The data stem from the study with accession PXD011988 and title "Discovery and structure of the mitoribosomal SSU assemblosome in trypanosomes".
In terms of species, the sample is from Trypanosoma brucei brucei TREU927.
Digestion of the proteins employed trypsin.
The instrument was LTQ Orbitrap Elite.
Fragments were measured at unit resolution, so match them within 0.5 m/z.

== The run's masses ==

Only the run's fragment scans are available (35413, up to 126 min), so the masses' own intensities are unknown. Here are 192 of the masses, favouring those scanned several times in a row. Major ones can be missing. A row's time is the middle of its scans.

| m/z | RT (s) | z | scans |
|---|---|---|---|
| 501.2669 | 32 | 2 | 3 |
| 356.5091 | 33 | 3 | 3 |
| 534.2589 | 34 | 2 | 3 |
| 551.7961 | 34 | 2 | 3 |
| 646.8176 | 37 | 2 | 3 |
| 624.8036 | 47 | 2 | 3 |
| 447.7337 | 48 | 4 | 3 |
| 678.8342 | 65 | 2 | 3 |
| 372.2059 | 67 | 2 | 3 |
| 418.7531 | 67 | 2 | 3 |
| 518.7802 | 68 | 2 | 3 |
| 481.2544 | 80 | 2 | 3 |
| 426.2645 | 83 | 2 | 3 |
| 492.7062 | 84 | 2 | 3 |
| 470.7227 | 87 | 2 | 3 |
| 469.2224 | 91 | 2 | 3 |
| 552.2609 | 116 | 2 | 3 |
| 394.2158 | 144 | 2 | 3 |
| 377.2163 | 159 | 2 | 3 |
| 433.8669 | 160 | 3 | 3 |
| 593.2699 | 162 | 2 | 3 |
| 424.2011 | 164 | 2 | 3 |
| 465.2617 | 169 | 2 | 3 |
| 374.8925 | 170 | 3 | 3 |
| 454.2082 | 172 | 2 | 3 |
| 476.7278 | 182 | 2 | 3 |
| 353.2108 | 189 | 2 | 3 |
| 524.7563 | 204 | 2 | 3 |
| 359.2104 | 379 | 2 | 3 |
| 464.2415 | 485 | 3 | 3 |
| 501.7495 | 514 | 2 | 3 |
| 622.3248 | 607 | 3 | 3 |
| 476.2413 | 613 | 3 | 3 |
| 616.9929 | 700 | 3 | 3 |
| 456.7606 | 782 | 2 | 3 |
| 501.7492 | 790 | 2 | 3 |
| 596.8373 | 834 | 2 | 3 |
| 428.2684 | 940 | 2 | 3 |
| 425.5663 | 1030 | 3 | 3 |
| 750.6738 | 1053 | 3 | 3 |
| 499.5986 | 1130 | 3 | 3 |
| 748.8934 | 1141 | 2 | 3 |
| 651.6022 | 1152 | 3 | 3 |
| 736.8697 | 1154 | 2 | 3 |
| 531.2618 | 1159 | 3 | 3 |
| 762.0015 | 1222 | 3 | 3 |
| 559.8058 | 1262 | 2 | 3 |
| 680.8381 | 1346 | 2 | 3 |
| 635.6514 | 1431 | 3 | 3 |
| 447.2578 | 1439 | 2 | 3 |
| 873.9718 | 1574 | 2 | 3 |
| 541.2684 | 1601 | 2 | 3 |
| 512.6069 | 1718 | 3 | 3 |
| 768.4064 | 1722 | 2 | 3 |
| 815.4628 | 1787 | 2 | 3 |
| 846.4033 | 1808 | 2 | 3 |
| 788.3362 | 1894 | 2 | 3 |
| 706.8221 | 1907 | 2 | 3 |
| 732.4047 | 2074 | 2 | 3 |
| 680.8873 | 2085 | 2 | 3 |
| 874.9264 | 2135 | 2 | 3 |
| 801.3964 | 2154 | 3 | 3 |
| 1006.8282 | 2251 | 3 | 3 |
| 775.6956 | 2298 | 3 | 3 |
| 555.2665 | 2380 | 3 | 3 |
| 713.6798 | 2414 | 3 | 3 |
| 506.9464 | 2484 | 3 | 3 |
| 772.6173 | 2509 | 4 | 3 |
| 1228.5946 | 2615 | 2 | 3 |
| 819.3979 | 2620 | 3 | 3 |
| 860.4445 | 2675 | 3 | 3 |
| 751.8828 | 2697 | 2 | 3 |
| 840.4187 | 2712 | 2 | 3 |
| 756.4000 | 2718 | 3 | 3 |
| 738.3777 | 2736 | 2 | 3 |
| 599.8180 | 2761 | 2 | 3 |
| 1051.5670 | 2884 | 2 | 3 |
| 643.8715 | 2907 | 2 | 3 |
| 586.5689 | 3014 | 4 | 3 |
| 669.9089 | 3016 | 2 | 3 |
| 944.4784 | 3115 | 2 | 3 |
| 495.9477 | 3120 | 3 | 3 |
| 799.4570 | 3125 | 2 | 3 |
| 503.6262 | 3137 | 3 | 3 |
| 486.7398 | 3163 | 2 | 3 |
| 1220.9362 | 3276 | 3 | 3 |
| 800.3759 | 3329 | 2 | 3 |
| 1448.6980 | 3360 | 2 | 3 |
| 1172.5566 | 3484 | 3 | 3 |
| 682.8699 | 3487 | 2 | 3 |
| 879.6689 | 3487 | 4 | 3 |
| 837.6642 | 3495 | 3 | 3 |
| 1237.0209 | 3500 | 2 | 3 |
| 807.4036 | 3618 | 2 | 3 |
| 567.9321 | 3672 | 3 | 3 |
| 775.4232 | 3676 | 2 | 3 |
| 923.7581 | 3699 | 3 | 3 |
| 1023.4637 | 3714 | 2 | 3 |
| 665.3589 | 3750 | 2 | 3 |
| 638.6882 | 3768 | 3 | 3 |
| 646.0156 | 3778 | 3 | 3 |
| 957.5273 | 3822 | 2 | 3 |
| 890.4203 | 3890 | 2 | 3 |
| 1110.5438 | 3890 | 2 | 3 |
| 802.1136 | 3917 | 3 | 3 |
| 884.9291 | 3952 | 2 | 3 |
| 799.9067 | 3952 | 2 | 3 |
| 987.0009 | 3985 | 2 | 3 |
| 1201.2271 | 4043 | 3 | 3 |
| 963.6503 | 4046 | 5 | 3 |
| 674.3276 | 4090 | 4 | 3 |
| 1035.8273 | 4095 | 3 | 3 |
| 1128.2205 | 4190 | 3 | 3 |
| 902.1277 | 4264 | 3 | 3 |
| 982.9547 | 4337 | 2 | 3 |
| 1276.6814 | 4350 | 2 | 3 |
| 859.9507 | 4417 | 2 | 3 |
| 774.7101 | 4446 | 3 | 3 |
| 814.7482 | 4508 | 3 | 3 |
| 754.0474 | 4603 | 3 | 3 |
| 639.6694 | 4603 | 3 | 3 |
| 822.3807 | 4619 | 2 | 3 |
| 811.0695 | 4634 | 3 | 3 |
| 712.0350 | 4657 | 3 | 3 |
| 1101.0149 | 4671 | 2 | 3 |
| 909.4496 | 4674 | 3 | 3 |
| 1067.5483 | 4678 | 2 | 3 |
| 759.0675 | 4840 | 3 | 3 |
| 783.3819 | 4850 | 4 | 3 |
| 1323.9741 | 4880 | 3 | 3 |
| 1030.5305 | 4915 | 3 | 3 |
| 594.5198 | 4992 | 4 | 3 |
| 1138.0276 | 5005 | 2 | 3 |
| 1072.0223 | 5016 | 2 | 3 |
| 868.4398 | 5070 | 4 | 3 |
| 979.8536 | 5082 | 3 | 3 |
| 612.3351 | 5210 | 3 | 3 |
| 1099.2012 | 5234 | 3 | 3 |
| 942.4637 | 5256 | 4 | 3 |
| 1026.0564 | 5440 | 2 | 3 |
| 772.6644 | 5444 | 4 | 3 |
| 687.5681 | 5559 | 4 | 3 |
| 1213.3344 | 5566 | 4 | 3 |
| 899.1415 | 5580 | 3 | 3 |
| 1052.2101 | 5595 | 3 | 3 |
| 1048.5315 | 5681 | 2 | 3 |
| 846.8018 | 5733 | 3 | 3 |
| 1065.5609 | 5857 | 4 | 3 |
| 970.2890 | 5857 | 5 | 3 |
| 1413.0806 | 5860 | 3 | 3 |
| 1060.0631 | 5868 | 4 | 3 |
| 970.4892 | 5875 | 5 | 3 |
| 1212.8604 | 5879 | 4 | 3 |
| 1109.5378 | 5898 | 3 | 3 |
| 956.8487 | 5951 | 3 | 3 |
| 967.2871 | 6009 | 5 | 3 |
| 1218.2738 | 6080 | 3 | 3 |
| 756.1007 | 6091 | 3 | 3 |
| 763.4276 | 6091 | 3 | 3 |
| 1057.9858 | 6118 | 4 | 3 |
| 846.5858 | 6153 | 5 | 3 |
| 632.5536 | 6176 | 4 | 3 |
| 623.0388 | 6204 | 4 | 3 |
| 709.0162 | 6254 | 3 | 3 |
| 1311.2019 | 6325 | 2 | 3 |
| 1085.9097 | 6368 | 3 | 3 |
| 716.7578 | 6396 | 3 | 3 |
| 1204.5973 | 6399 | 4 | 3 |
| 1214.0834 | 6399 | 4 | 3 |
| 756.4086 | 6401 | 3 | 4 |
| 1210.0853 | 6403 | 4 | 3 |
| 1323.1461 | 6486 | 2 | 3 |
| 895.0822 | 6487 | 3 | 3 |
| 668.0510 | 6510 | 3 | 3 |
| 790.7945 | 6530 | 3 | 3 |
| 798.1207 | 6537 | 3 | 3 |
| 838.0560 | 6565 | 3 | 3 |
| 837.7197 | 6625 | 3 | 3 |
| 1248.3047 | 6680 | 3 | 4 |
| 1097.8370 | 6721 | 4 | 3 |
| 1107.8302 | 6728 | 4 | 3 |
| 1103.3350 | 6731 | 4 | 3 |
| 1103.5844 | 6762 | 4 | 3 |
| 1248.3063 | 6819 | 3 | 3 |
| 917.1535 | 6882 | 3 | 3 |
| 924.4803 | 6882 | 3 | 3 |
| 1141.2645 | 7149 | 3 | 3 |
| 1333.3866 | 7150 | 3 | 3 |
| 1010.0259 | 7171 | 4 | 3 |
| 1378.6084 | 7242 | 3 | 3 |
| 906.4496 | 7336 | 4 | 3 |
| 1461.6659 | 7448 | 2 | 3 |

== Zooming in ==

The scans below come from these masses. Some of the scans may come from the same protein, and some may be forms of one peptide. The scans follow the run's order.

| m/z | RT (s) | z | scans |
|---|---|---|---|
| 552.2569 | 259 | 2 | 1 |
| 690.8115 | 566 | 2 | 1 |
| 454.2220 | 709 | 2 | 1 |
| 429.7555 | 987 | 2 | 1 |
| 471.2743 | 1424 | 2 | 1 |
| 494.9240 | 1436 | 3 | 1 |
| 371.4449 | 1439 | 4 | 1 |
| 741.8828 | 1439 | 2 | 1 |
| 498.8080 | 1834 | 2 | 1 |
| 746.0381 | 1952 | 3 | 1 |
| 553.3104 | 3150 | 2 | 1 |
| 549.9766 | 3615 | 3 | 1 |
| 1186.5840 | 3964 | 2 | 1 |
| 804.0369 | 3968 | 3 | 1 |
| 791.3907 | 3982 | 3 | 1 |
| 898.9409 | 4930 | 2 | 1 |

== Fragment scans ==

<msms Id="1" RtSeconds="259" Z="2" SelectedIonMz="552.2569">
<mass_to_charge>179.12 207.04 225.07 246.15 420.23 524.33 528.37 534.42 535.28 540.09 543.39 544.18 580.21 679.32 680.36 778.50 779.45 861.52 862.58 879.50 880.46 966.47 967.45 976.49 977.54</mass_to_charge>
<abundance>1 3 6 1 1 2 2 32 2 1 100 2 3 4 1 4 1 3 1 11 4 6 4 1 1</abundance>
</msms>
ID: HSTVVC(cam)MNR
Estimated probability: 99%
Also possible: none
From: Uncharacterized protein (Tb11.03.0960, Q387N4)
Fragment annotation:
y3+: 420.23
y4+: 580.21
y5+: 679.32
y6+: 778.50
y7+: 879.50
y8+: 966.47
b2+: 225.07
b5+: 524.33
y7-H2O+: 861.52
b2-H2O+: 207.04
prec-H2O++: 543.39
y5+ iso1: 680.36
y6+ iso1: 779.45
y7-H2O+ iso1: 862.58
y7+ iso1: 880.46
y8+ iso1: 967.45

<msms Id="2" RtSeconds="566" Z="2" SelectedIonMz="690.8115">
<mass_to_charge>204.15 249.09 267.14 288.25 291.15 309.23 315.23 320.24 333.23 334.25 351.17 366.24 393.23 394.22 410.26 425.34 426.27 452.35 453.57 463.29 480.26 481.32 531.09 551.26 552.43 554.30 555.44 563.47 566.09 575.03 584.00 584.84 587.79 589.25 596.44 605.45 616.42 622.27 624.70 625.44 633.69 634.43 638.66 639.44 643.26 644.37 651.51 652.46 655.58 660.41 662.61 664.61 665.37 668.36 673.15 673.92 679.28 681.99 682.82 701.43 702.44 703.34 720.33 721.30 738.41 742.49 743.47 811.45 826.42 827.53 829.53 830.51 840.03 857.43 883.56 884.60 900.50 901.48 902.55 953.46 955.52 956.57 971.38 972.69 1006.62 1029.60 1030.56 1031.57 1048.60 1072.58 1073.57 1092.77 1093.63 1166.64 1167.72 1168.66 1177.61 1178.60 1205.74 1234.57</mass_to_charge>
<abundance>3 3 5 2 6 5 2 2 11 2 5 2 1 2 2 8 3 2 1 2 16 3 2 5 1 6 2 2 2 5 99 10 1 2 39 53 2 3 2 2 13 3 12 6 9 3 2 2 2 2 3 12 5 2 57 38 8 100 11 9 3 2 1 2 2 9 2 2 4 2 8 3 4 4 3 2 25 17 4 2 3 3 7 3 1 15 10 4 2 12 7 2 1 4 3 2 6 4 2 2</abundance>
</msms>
ID: NGHTNDVYFEGK
Estimated probability: 99%
Also possible: none
From: Uncharacterized protein (Tb11.03.0960, Q387N4)
Fragment annotation:
y2+: 204.15
y3+: 333.23
y4+: 480.26
y5+: 643.26
y6+: 742.49
y7+: 857.43
y9+: 1072.58
y10++: 605.45
b3+: 309.23
b7+: 738.41
b8+: 901.48
b10+: 1177.61
b11+: 1234.57
y3-H2O+: 315.23
y8-H2O+: 953.46
y10-H2O++: 596.44
b3-H2O+: 291.15
b6-NH3+: 622.27
b8-H2O+: 883.56
prec-H2O++: 681.99
y4+ iso1: 481.32
y5+ iso1: 644.37
y6+ iso1: 743.47
b8-H2O+ iso1: 884.60
b8+ iso1: 902.55
y9+ iso1: 1073.57
b10+ iso1: 1178.60

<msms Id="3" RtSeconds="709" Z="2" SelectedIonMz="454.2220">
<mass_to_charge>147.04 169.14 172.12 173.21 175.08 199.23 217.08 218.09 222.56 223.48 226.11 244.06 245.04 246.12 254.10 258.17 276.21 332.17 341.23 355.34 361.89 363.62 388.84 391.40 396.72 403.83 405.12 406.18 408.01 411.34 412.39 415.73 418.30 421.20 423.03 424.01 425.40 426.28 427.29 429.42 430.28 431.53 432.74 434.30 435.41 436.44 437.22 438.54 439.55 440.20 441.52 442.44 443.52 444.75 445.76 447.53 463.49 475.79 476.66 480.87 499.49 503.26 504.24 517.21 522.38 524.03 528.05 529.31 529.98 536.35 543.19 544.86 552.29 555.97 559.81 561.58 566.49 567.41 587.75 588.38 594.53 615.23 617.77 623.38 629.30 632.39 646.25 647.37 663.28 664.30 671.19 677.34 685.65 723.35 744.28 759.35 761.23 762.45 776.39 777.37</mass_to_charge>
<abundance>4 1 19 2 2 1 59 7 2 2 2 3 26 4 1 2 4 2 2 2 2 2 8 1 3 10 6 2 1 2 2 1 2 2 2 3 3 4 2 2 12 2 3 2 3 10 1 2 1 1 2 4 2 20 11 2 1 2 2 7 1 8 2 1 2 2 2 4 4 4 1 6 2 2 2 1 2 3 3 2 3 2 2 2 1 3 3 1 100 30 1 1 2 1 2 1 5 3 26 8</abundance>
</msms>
ID: MLC(cam)NLEK
Estimated probability: 99%
Also possible: none
From: Uncharacterized protein (Tb11.03.0960, Q387N4)
Fragment annotation:
y1+: 147.04
y2+: 276.21
y4+: 503.26
y5+: 663.28
y6+: 776.39
y6++: 388.84
b2+: 245.04
b3+: 405.12
b5+: 632.39
b6+: 761.23
y2-H2O+: 258.17
y5-NH3+: 646.25
a2+: 217.08
b3+ iso1: 406.18
y4+ iso1: 504.24
y5-NH3+ iso1: 647.37
y5+ iso1: 664.30
y6+ iso1: 777.37

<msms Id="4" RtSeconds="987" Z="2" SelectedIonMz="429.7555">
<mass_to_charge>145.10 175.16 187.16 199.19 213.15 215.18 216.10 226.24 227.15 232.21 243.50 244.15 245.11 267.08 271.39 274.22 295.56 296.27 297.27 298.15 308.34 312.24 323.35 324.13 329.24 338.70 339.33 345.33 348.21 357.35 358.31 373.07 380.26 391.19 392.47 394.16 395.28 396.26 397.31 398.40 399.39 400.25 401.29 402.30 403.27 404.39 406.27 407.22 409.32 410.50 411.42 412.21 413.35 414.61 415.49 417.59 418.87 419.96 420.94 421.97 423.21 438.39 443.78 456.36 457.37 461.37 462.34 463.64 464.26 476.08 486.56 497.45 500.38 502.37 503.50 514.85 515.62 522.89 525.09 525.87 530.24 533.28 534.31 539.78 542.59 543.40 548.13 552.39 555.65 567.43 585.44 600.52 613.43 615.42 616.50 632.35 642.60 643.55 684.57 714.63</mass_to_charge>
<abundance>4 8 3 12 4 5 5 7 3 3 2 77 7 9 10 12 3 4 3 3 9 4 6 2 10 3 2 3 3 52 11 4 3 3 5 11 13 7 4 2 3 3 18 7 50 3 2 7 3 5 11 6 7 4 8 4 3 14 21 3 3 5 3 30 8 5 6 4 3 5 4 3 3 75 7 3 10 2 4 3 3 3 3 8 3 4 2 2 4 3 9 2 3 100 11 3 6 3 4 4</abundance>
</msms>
ID: SGVLVEVR
Estimated probability: 99%
Also possible: none
From: Uncharacterized protein (Tb11.03.0960, Q387N4)
Fragment annotation:
y1+: 175.16
y2+: 274.22
y3+: 403.27
y4+: 502.37
y5+: 615.42
y5++: 308.34
b2+: 145.10
b3+: 244.15
b4+: 357.35
b5+: 456.36
b6+: 585.44
b3-H2O+: 226.24
a4+: 329.24
prec-H2O++: 420.94
b4+ iso1: 358.31
y3+ iso1: 404.39
b5+ iso1: 457.37
y4+ iso1: 503.50
y5+ iso1: 616.50

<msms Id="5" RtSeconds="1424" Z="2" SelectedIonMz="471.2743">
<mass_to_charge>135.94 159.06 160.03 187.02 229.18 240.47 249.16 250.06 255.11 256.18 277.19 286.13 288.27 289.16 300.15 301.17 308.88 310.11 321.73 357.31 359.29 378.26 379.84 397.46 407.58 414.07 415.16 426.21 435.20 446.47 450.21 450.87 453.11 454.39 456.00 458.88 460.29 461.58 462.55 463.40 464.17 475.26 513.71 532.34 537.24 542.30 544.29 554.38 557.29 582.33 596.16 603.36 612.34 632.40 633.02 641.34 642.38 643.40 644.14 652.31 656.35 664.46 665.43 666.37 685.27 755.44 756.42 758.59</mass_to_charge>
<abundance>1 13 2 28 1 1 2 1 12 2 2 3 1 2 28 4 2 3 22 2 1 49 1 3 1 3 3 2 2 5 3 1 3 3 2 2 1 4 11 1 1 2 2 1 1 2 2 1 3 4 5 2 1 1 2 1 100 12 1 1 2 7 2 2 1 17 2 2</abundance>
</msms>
ID: SVIPADALR
Estimated probability: 95%
Also possible: none
From: Uncharacterized protein (Tb11.03.0960, Q387N4)
Fragment annotation:
y6+: 642.38
y6++: 321.73
y7+: 755.44
y7++: 378.26
b2+: 187.02
b3+: 300.15
b5-H2O+: 450.21
a2+: 159.06
prec-H2O++: 462.55
y6+ iso1: 643.40
y7+ iso1: 756.42

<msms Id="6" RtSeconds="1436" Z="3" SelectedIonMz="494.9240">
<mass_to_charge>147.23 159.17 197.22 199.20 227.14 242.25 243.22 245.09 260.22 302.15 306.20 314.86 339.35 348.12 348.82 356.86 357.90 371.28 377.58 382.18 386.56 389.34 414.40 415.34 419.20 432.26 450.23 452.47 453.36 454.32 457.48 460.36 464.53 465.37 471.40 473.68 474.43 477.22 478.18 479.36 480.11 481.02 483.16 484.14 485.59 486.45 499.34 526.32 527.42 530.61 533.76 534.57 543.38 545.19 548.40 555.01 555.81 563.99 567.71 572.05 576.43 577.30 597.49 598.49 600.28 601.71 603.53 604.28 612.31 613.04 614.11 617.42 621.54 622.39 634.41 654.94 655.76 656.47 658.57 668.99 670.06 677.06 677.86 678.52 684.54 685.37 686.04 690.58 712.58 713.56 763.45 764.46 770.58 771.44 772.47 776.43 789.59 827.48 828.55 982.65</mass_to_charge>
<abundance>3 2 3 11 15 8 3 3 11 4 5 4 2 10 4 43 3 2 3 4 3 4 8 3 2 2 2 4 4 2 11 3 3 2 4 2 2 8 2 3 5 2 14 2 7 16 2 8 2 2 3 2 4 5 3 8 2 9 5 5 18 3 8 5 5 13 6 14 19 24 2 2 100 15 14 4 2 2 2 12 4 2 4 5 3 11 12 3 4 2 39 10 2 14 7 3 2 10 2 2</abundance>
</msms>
ID: LKDEGIDWHELK
Estimated probability: 99%
Also possible: none
From: Uncharacterized protein (Tb11.03.0960, Q387N4)
Fragment annotation:
y1+: 147.23
y2+: 260.22
y3+: 389.34
y4+: 526.32
y5++: 356.86
y6+: 827.48
y6++: 414.40
y9++: 563.99
y10++: 621.54
y11++: 685.37
y11+++: 457.48
b2+: 242.25
b5+: 543.38
b6+: 656.47
b7+: 771.44
b8++: 479.36
b11++: 668.99
b10++ or y10-H2O++: 612.31
imm W: 159.17
y4+ iso1: 527.42
b7+ iso1: 772.47
y6+ iso1: 828.55

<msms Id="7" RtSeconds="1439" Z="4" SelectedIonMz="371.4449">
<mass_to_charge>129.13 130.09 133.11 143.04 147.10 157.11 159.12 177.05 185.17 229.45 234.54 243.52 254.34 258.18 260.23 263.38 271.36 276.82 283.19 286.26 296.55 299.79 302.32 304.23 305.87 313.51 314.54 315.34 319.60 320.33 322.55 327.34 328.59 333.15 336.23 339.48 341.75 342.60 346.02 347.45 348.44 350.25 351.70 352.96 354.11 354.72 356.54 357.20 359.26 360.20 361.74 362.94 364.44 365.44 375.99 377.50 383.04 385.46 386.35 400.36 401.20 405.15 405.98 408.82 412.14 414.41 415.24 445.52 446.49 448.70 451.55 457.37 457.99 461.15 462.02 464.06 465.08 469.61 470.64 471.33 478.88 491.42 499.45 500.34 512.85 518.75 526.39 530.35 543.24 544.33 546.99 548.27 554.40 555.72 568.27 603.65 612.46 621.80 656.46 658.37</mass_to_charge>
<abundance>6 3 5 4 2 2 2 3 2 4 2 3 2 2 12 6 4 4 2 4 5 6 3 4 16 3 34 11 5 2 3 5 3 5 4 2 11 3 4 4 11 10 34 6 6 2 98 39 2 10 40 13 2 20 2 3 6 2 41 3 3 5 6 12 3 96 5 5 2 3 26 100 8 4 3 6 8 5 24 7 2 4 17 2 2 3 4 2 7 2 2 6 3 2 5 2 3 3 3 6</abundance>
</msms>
Same neutral mass as scan 6, in a different charge state and at about the same time. The peaks in common include scan 6's b5+, y1+, y2+, y6++ and y11+++.
ID: LKDEGIDWHELK
Estimated probability: 99%
Also possible: none
From: Uncharacterized protein (Tb11.03.0960, Q387N4)
Fragment annotation:
y1+: 147.10
y2+: 260.23
y6++: 414.41
y7+++: 314.54
y8++: 499.45
y11+++: 457.37
b3+: 357.20
b5+: 543.24
b7++: 386.35
b10+++ or y10-H2O+++: 408.82
imm W: 159.12
b5+ iso1: 544.33

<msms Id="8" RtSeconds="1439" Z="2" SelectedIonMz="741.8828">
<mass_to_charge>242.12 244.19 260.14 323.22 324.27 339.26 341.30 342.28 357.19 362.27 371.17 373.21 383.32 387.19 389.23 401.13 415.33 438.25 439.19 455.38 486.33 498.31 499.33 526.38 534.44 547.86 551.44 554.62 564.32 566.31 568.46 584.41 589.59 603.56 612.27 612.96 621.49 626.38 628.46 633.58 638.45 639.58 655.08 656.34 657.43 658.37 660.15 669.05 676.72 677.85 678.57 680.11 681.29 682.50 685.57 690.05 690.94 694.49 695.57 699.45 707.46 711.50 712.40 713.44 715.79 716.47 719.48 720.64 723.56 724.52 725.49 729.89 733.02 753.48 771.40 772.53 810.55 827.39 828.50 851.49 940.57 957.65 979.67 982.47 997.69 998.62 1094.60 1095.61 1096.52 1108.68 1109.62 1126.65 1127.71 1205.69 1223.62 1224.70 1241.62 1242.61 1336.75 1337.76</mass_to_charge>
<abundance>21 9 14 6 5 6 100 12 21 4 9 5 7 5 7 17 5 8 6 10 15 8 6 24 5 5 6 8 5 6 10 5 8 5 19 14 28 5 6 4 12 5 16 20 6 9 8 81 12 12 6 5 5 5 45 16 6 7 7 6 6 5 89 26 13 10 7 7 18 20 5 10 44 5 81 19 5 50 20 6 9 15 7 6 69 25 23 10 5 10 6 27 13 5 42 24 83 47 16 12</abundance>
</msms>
Same neutral mass as scan 6, at another charge and at about the same time. The peaks in common include that scan's b7+, b11++, y2+, y3+, y4+, y6+, y10++ and y11++.
ID: LKDEGIDWHELK
Estimated probability: 99%
Also possible: none
From: Uncharacterized protein (Tb11.03.0960, Q387N4)
Fragment annotation:
y2+: 260.14
y3+: 389.23
y4+: 526.38
y5+: 712.40
y6+: 827.39
y7+: 940.57
y8+: 997.69
y9+: 1126.65
y10+: 1241.62
y10++: 621.49
y11++: 685.57
b2+: 242.12
b3+: 357.19
b4+: 486.33
b6+: 656.34
b7+: 771.40
b8+: 957.65
b9+: 1094.60
b10+: 1223.62
b11+: 1336.75
b11++: 669.05
y3-H2O+: 371.17
y5-H2O+: 694.49
b3-H2O+: 339.26
b6-H2O+: 638.45
b7-H2O+: 753.48
b10-H2O+: 1205.69
b10++ or y10-H2O++: 612.27
prec-H2O++: 733.02
b6-H2O+ iso1: 639.58
b6+ iso1: 657.43
y5+ iso1: 713.44
b7+ iso1: 772.53
y6+ iso1: 828.50
y8+ iso1: 998.62
b9+ iso1: 1095.61
y9+ iso1: 1127.71
b10+ iso1: 1224.70
y10+ iso1: 1242.61
b11+ iso1: 1337.76

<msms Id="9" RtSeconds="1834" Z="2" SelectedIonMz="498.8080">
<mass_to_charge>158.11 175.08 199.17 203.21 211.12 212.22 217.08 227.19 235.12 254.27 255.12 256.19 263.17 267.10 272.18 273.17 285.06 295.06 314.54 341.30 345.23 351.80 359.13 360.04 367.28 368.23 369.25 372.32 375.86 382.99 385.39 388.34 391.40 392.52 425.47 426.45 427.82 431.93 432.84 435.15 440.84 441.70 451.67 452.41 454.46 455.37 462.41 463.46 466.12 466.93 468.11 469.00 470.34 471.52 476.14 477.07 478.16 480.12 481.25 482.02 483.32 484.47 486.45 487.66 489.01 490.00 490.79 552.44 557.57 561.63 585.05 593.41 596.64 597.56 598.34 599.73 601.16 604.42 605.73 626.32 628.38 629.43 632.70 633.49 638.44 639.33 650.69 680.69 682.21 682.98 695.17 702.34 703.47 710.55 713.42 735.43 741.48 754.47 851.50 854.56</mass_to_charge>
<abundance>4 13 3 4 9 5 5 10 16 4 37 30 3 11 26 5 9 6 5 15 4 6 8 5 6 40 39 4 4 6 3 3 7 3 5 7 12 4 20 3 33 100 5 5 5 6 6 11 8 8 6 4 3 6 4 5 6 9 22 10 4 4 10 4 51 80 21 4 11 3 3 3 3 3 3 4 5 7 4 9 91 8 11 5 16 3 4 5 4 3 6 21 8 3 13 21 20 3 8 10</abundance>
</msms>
ID: AALLPAIEAK
Estimated probability: 50%
Also possible: none
From: Uncharacterized protein (Tb11.03.0960, Q387N4), if the peptide is right
Fragment annotation:
y6+: 628.38
y7+: 741.48
y8+: 854.56
y8++: 427.82
y9++: 463.46
a4+: 341.30
prec-H2O++: 490.00
y6+ iso1: 629.43

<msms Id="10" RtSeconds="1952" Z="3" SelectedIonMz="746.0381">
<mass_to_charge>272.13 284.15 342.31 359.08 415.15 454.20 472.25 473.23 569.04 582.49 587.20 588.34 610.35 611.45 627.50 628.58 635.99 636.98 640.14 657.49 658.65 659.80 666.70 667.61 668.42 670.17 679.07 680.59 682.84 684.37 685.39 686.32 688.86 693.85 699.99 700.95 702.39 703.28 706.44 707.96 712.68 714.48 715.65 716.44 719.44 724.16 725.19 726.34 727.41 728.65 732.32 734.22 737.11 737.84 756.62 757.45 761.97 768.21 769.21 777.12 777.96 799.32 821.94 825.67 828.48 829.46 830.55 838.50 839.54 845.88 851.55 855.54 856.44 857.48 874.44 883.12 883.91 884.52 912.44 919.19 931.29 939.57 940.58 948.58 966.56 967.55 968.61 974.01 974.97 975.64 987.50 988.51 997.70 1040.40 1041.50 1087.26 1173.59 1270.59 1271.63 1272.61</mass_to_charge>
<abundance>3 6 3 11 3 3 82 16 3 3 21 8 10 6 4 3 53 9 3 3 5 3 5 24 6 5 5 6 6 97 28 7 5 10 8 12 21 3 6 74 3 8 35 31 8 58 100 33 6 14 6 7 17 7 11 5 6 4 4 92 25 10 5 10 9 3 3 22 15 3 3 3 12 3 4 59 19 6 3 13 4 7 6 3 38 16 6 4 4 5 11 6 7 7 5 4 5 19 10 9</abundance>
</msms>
ID: DRQPLDLKPGEMGDPDIPSR
Estimated probability: 99%
Also possible: none
From: Uncharacterized protein (Tb11.03.0960, Q387N4)
Fragment annotation:
y3+: 359.08
y4+: 472.25
y6+: 684.37
y7+: 799.32
y8+: 856.44
y9+: 987.50
y11+: 1173.59
y12+: 1270.59
y12++: 635.99
y13++: 699.99
y14++: 756.62
y17++: 919.19
y19+++: 707.96
b2+: 272.13
b5+: 610.35
b7+: 838.50
b8+: 966.56
b13++: 719.44
b14++: 777.12
b15++: 825.67
b16++: 883.12
b17++: 939.57
y11++ or y5+: 587.20
y4+ iso1: 473.23
y6+ iso1: 685.39
b7+ iso1: 839.54
y8+ iso1: 857.48
b8+ iso1: 967.55
y9+ iso1: 988.51
y12+ iso1: 1271.63

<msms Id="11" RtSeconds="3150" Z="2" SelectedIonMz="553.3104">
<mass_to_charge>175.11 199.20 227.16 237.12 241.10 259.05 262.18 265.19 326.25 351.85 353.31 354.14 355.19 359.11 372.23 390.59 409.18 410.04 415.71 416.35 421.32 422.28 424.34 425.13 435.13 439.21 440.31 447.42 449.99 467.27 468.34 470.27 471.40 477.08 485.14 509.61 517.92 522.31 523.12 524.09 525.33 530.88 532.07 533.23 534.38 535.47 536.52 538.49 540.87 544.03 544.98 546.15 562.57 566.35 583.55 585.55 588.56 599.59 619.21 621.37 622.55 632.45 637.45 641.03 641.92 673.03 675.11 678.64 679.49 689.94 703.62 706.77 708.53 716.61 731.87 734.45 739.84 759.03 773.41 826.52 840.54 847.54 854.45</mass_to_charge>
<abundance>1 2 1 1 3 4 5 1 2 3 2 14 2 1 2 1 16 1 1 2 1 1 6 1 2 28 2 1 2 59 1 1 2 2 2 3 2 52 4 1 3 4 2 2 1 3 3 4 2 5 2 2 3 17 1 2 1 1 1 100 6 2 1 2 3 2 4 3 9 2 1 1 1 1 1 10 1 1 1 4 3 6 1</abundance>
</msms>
ID: EELIVLFDK
Estimated probability: 99%
Also possible: none
From: Uncharacterized protein (Tb11.03.0960, Q387N4)
Fragment annotation:
y2+: 262.18
y3+: 409.18
y4+: 522.31
y5+: 621.37
y6+: 734.45
y7+: 847.54
y7++: 424.34
b2+: 259.05
b3+: 372.23
b4+: 485.14
b2-H2O+: 241.10
b3-H2O+: 354.14
b4-H2O+: 467.27
b5-H2O+: 566.35
b6-H2O+: 679.49
b7-H2O+: 826.52
y3+ iso1: 410.04
b4-H2O+ iso1: 468.34
y4+ iso1: 523.12
y5+ iso1: 622.55

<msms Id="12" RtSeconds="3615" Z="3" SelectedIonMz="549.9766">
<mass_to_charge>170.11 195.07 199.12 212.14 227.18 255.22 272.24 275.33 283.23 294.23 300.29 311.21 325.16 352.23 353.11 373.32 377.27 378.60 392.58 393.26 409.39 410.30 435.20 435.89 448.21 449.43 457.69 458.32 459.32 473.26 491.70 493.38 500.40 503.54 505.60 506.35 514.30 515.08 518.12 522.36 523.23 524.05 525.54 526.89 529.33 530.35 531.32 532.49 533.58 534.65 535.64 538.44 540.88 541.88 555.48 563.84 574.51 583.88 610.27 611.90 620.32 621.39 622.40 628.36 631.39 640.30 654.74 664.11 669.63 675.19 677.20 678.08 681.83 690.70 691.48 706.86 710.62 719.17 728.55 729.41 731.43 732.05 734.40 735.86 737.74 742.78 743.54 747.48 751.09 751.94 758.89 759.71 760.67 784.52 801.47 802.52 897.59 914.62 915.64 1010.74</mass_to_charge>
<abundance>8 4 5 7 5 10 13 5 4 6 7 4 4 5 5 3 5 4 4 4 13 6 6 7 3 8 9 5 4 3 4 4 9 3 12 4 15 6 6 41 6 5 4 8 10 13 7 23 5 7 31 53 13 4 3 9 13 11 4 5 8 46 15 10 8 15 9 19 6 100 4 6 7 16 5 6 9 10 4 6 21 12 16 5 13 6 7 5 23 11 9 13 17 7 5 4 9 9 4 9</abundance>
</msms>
Relative to scan 11, this peptide measures about 542.30 Da heavier. Recurring here: that scan's y3+, y4+, y5+ and y6+. Moved by the same mass: that scan's b2+ to 801.47 (b6+ here), b3+ to 914.62 (b7+ here).
ID: WLSREELIVLFDK
Estimated probability: 99%
Also possible: none
From: Uncharacterized protein (Tb11.03.0960, Q387N4)
Fragment annotation:
y3+: 409.39
y4+: 522.36
y5+: 621.39
y6+: 734.40
y10++: 631.39
y11++: 675.19
y12++: 731.43
b2+: 300.29
b6+: 801.47
b7+: 914.62
b7++: 457.69
b8++: 514.30
b9++: 563.84
b10++: 620.32
a2+ or b4++: 272.24
y4+ iso1: 523.23
y5+ iso1: 622.40
b7+ iso1: 915.64

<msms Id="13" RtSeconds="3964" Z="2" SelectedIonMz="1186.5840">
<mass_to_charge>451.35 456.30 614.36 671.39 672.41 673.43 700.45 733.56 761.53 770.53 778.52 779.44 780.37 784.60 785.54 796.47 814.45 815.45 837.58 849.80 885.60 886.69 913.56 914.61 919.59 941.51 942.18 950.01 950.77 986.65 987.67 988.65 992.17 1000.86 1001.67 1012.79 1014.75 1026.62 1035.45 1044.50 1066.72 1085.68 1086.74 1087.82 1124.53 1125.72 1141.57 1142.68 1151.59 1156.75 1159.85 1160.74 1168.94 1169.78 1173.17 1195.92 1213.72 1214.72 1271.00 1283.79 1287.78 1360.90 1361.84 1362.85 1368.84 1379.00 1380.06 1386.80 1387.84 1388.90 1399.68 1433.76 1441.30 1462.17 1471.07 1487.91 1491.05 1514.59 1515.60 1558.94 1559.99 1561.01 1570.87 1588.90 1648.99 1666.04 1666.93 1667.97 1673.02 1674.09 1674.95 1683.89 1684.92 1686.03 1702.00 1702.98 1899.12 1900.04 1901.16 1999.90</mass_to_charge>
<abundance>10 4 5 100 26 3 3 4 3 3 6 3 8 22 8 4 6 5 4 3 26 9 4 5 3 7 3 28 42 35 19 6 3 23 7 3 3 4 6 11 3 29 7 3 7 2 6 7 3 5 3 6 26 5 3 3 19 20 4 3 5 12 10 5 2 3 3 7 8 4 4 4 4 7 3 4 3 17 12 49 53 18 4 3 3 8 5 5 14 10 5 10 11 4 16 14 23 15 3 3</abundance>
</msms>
ID: VWSTPENPTFQVTTIGYEFR
Estimated probability: 99%
Also possible: none
From: Uncharacterized protein (Tb11.03.0960, Q387N4)
Fragment annotation:
y3+: 451.35
y4+: 614.36
y5+: 671.39
y6+: 784.60
y7+: 885.60
y8+: 986.65
y9+: 1085.68
y10+: 1213.72
y11+: 1360.90
y13+: 1558.94
y14+: 1673.02
y16+: 1899.12
y16++: 950.01
y17++: 1000.86
y18++: 1044.50
b6+: 700.45
b7+: 814.45
b11+: 1287.78
b12+: 1386.80
b13+: 1487.91
b14+: 1588.90
b15+: 1702.00
b4-H2O+: 456.30
b7-H2O+: 796.47
b10-NH3+: 1142.68
b12-H2O+: 1368.84
b14-H2O+: 1570.87
b15-H2O+: 1683.89
y5+ iso1: 672.41
y6+ iso1: 785.54
y7+ iso1: 886.69
y8+ iso1: 987.67
y9+ iso1: 1086.74
y11+ iso1: 1361.84
y13+ iso1: 1559.99
y14+ iso1: 1674.09
b15+ iso1: 1702.98
y16+ iso1: 1900.04

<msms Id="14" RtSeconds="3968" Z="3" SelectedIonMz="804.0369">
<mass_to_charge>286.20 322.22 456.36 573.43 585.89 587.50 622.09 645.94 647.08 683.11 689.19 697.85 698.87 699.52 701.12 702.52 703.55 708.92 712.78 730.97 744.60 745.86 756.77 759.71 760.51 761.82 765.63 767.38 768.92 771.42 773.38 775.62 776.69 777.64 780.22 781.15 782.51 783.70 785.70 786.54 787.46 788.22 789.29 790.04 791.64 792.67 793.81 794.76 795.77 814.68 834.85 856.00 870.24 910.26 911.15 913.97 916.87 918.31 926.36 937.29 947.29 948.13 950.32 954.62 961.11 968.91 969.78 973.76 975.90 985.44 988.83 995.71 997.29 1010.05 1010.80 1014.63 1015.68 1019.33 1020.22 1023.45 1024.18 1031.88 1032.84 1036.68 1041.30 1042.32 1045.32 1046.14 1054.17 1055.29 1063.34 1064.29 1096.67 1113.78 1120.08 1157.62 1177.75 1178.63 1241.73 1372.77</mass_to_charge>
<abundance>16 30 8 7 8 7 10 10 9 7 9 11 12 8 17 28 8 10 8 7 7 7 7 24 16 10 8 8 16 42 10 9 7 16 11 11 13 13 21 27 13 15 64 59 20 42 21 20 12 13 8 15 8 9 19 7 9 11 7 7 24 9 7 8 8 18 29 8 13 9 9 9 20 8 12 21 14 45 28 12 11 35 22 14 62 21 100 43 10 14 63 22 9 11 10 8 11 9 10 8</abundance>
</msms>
Relative to scan 13, this peptide measures about 37.94 Da heavier. Shifted by that mass, divided by the ion's charge: that scan's y16++ to 968.91, y17++ to 1019.33, y18++ to 1063.34.
ID: VWSTPENPTFQVTTIGYEFR, carrying a calcium ion in place of two protons (+37.947 Da) at an undetermined site
Estimated probability: 90%
Also possible: none
From: Uncharacterized protein (Tb11.03.0960, Q387N4)
Fragment annotation:
y2+: 322.22
y14++: 856.00
y16++: 968.91
y17++: 1019.33
y18++: 1063.34
b2+: 286.20
b13++: 744.60
b18++: 1045.32
y13-H2O++: 790.04

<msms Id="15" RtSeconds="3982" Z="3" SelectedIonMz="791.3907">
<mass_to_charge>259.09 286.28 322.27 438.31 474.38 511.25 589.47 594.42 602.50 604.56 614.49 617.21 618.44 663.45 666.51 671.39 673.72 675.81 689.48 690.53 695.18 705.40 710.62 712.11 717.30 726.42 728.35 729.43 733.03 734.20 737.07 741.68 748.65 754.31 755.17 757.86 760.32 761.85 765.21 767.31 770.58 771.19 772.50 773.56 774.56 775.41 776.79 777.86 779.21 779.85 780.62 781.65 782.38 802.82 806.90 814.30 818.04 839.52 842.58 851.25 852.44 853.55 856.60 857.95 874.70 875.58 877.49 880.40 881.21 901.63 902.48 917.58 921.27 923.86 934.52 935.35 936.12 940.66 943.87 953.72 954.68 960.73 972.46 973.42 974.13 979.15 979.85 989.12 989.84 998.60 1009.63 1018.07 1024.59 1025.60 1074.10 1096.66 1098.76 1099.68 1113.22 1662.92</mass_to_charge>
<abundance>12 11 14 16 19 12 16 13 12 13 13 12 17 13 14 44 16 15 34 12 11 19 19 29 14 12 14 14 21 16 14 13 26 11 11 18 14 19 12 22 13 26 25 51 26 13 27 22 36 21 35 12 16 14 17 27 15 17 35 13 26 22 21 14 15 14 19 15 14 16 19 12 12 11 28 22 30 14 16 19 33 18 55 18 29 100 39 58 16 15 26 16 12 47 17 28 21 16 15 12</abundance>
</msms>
The same neutral mass as scan 13, at another charge and at about the same time. Recurring here: scan 13's b7+, y4+ and y5+.
ID: VWSTPENPTFQVTTIGYEFR
Estimated probability: 90%
Also possible: none
From: Uncharacterized protein (Tb11.03.0960, Q387N4)
Fragment annotation:
y2+: 322.27
y4+: 614.49
y5+: 671.39
y13++: 779.85
y15++: 901.63
b4+: 474.38
b7+: 814.30
b15-H2O++: 842.58
b2+ or b5++: 286.28

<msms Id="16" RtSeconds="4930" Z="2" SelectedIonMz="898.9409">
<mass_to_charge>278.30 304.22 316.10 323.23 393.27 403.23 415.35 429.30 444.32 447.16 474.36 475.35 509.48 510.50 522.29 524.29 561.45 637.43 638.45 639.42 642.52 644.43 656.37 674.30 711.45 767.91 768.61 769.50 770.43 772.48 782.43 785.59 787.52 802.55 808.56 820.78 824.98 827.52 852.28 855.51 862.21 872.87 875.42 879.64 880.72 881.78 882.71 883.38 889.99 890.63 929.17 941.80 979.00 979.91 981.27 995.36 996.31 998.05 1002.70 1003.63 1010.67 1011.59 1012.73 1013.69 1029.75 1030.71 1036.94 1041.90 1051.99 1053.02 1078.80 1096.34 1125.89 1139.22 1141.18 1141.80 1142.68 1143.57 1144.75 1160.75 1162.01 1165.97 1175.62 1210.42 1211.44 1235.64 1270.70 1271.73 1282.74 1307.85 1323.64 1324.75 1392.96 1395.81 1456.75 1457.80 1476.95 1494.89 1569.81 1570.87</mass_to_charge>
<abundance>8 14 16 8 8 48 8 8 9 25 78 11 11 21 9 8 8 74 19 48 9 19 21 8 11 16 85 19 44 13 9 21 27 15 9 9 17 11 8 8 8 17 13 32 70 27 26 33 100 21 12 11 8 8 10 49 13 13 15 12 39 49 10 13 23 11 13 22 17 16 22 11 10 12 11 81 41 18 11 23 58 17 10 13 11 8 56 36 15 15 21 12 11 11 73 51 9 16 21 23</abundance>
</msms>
ID: QVIWEMLEMYAVER
Estimated probability: 99%
Also possible: none
From: Uncharacterized protein (Tb11.03.0960, Q387N4)
Fragment annotation:
y2+: 304.22
y3+: 403.23
y4+: 474.36
y5+: 637.43
y6+: 768.61
y8+: 1010.67
y9+: 1141.80
y10+: 1270.70
y11+: 1456.75
y12+: 1569.81
y12++: 785.59
b5+: 656.37
b6+: 787.52
b8+: 1029.75
b9+: 1160.75
b10+: 1323.64
b3-H2O+: 323.23
b4-H2O+: 509.48
b5-NH3+: 639.42
b6-NH3+: 770.43
b8-H2O+: 1011.59
prec-H2O++: 889.99
y4+ iso1: 475.35
b8-H2O+ iso1: 1012.73
b8+ iso1: 1030.71
y9+ iso1: 1142.68
y10+ iso1: 1271.73
b10+ iso1: 1324.75
y11+ iso1: 1457.80
y12+ iso1: 1570.87

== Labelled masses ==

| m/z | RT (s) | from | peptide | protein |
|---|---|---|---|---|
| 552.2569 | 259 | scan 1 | HSTVVC(cam)MNR | Uncharacterized protein (Q387N4) |
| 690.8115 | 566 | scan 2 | NGHTNDVYFEGK | Uncharacterized protein (Q387N4) |
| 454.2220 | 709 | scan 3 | MLC(cam)NLEK | Uncharacterized protein (Q387N4) |
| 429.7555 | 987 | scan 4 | SGVLVEVR | Uncharacterized protein (Q387N4) |
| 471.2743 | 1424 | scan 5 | SVIPADALR | Uncharacterized protein (Q387N4) |
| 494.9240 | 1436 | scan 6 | LKDEGIDWHELK | Uncharacterized protein (Q387N4) |
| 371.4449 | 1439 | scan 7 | LKDEGIDWHELK | Uncharacterized protein (Q387N4) |
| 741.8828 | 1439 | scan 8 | LKDEGIDWHELK | Uncharacterized protein (Q387N4) |
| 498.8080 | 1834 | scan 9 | AALLPAIEAK (only a guess) | Uncharacterized protein (Q387N4), if the peptide is right |
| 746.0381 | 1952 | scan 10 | DRQPLDLKPGEMGDPDIPSR | Uncharacterized protein (Q387N4) |
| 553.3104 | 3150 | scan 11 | EELIVLFDK | Uncharacterized protein (Q387N4) |
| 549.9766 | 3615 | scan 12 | WLSREELIVLFDK | Uncharacterized protein (Q387N4) |
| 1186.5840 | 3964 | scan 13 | VWSTPENPTFQVTTIGYEFR | Uncharacterized protein (Q387N4) |
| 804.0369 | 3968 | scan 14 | VWSTPENPTFQVTTIGYEFR + a calcium ion in place of two protons (+37.947 Da) (site open) | Uncharacterized protein (Q387N4) |
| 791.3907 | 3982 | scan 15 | VWSTPENPTFQVTTIGYEFR | Uncharacterized protein (Q387N4) |
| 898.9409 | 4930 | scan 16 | QVIWEMLEMYAVER | Uncharacterized protein (Q387N4) |

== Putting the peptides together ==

- Scans 1, 2, 3, 4, 5, 6, 7, 8, 10, 11, 12, 13, 14, 15 and 16: 11 peptides of Uncharacterized protein (Tb11.03.0960, Q387N4). These scans cover residues 17-25, 72-78, 83-107, 138-146, 158-169, 191-198, 217-236 and 264-297 of its 463 residues. Scan 9 may belong here too.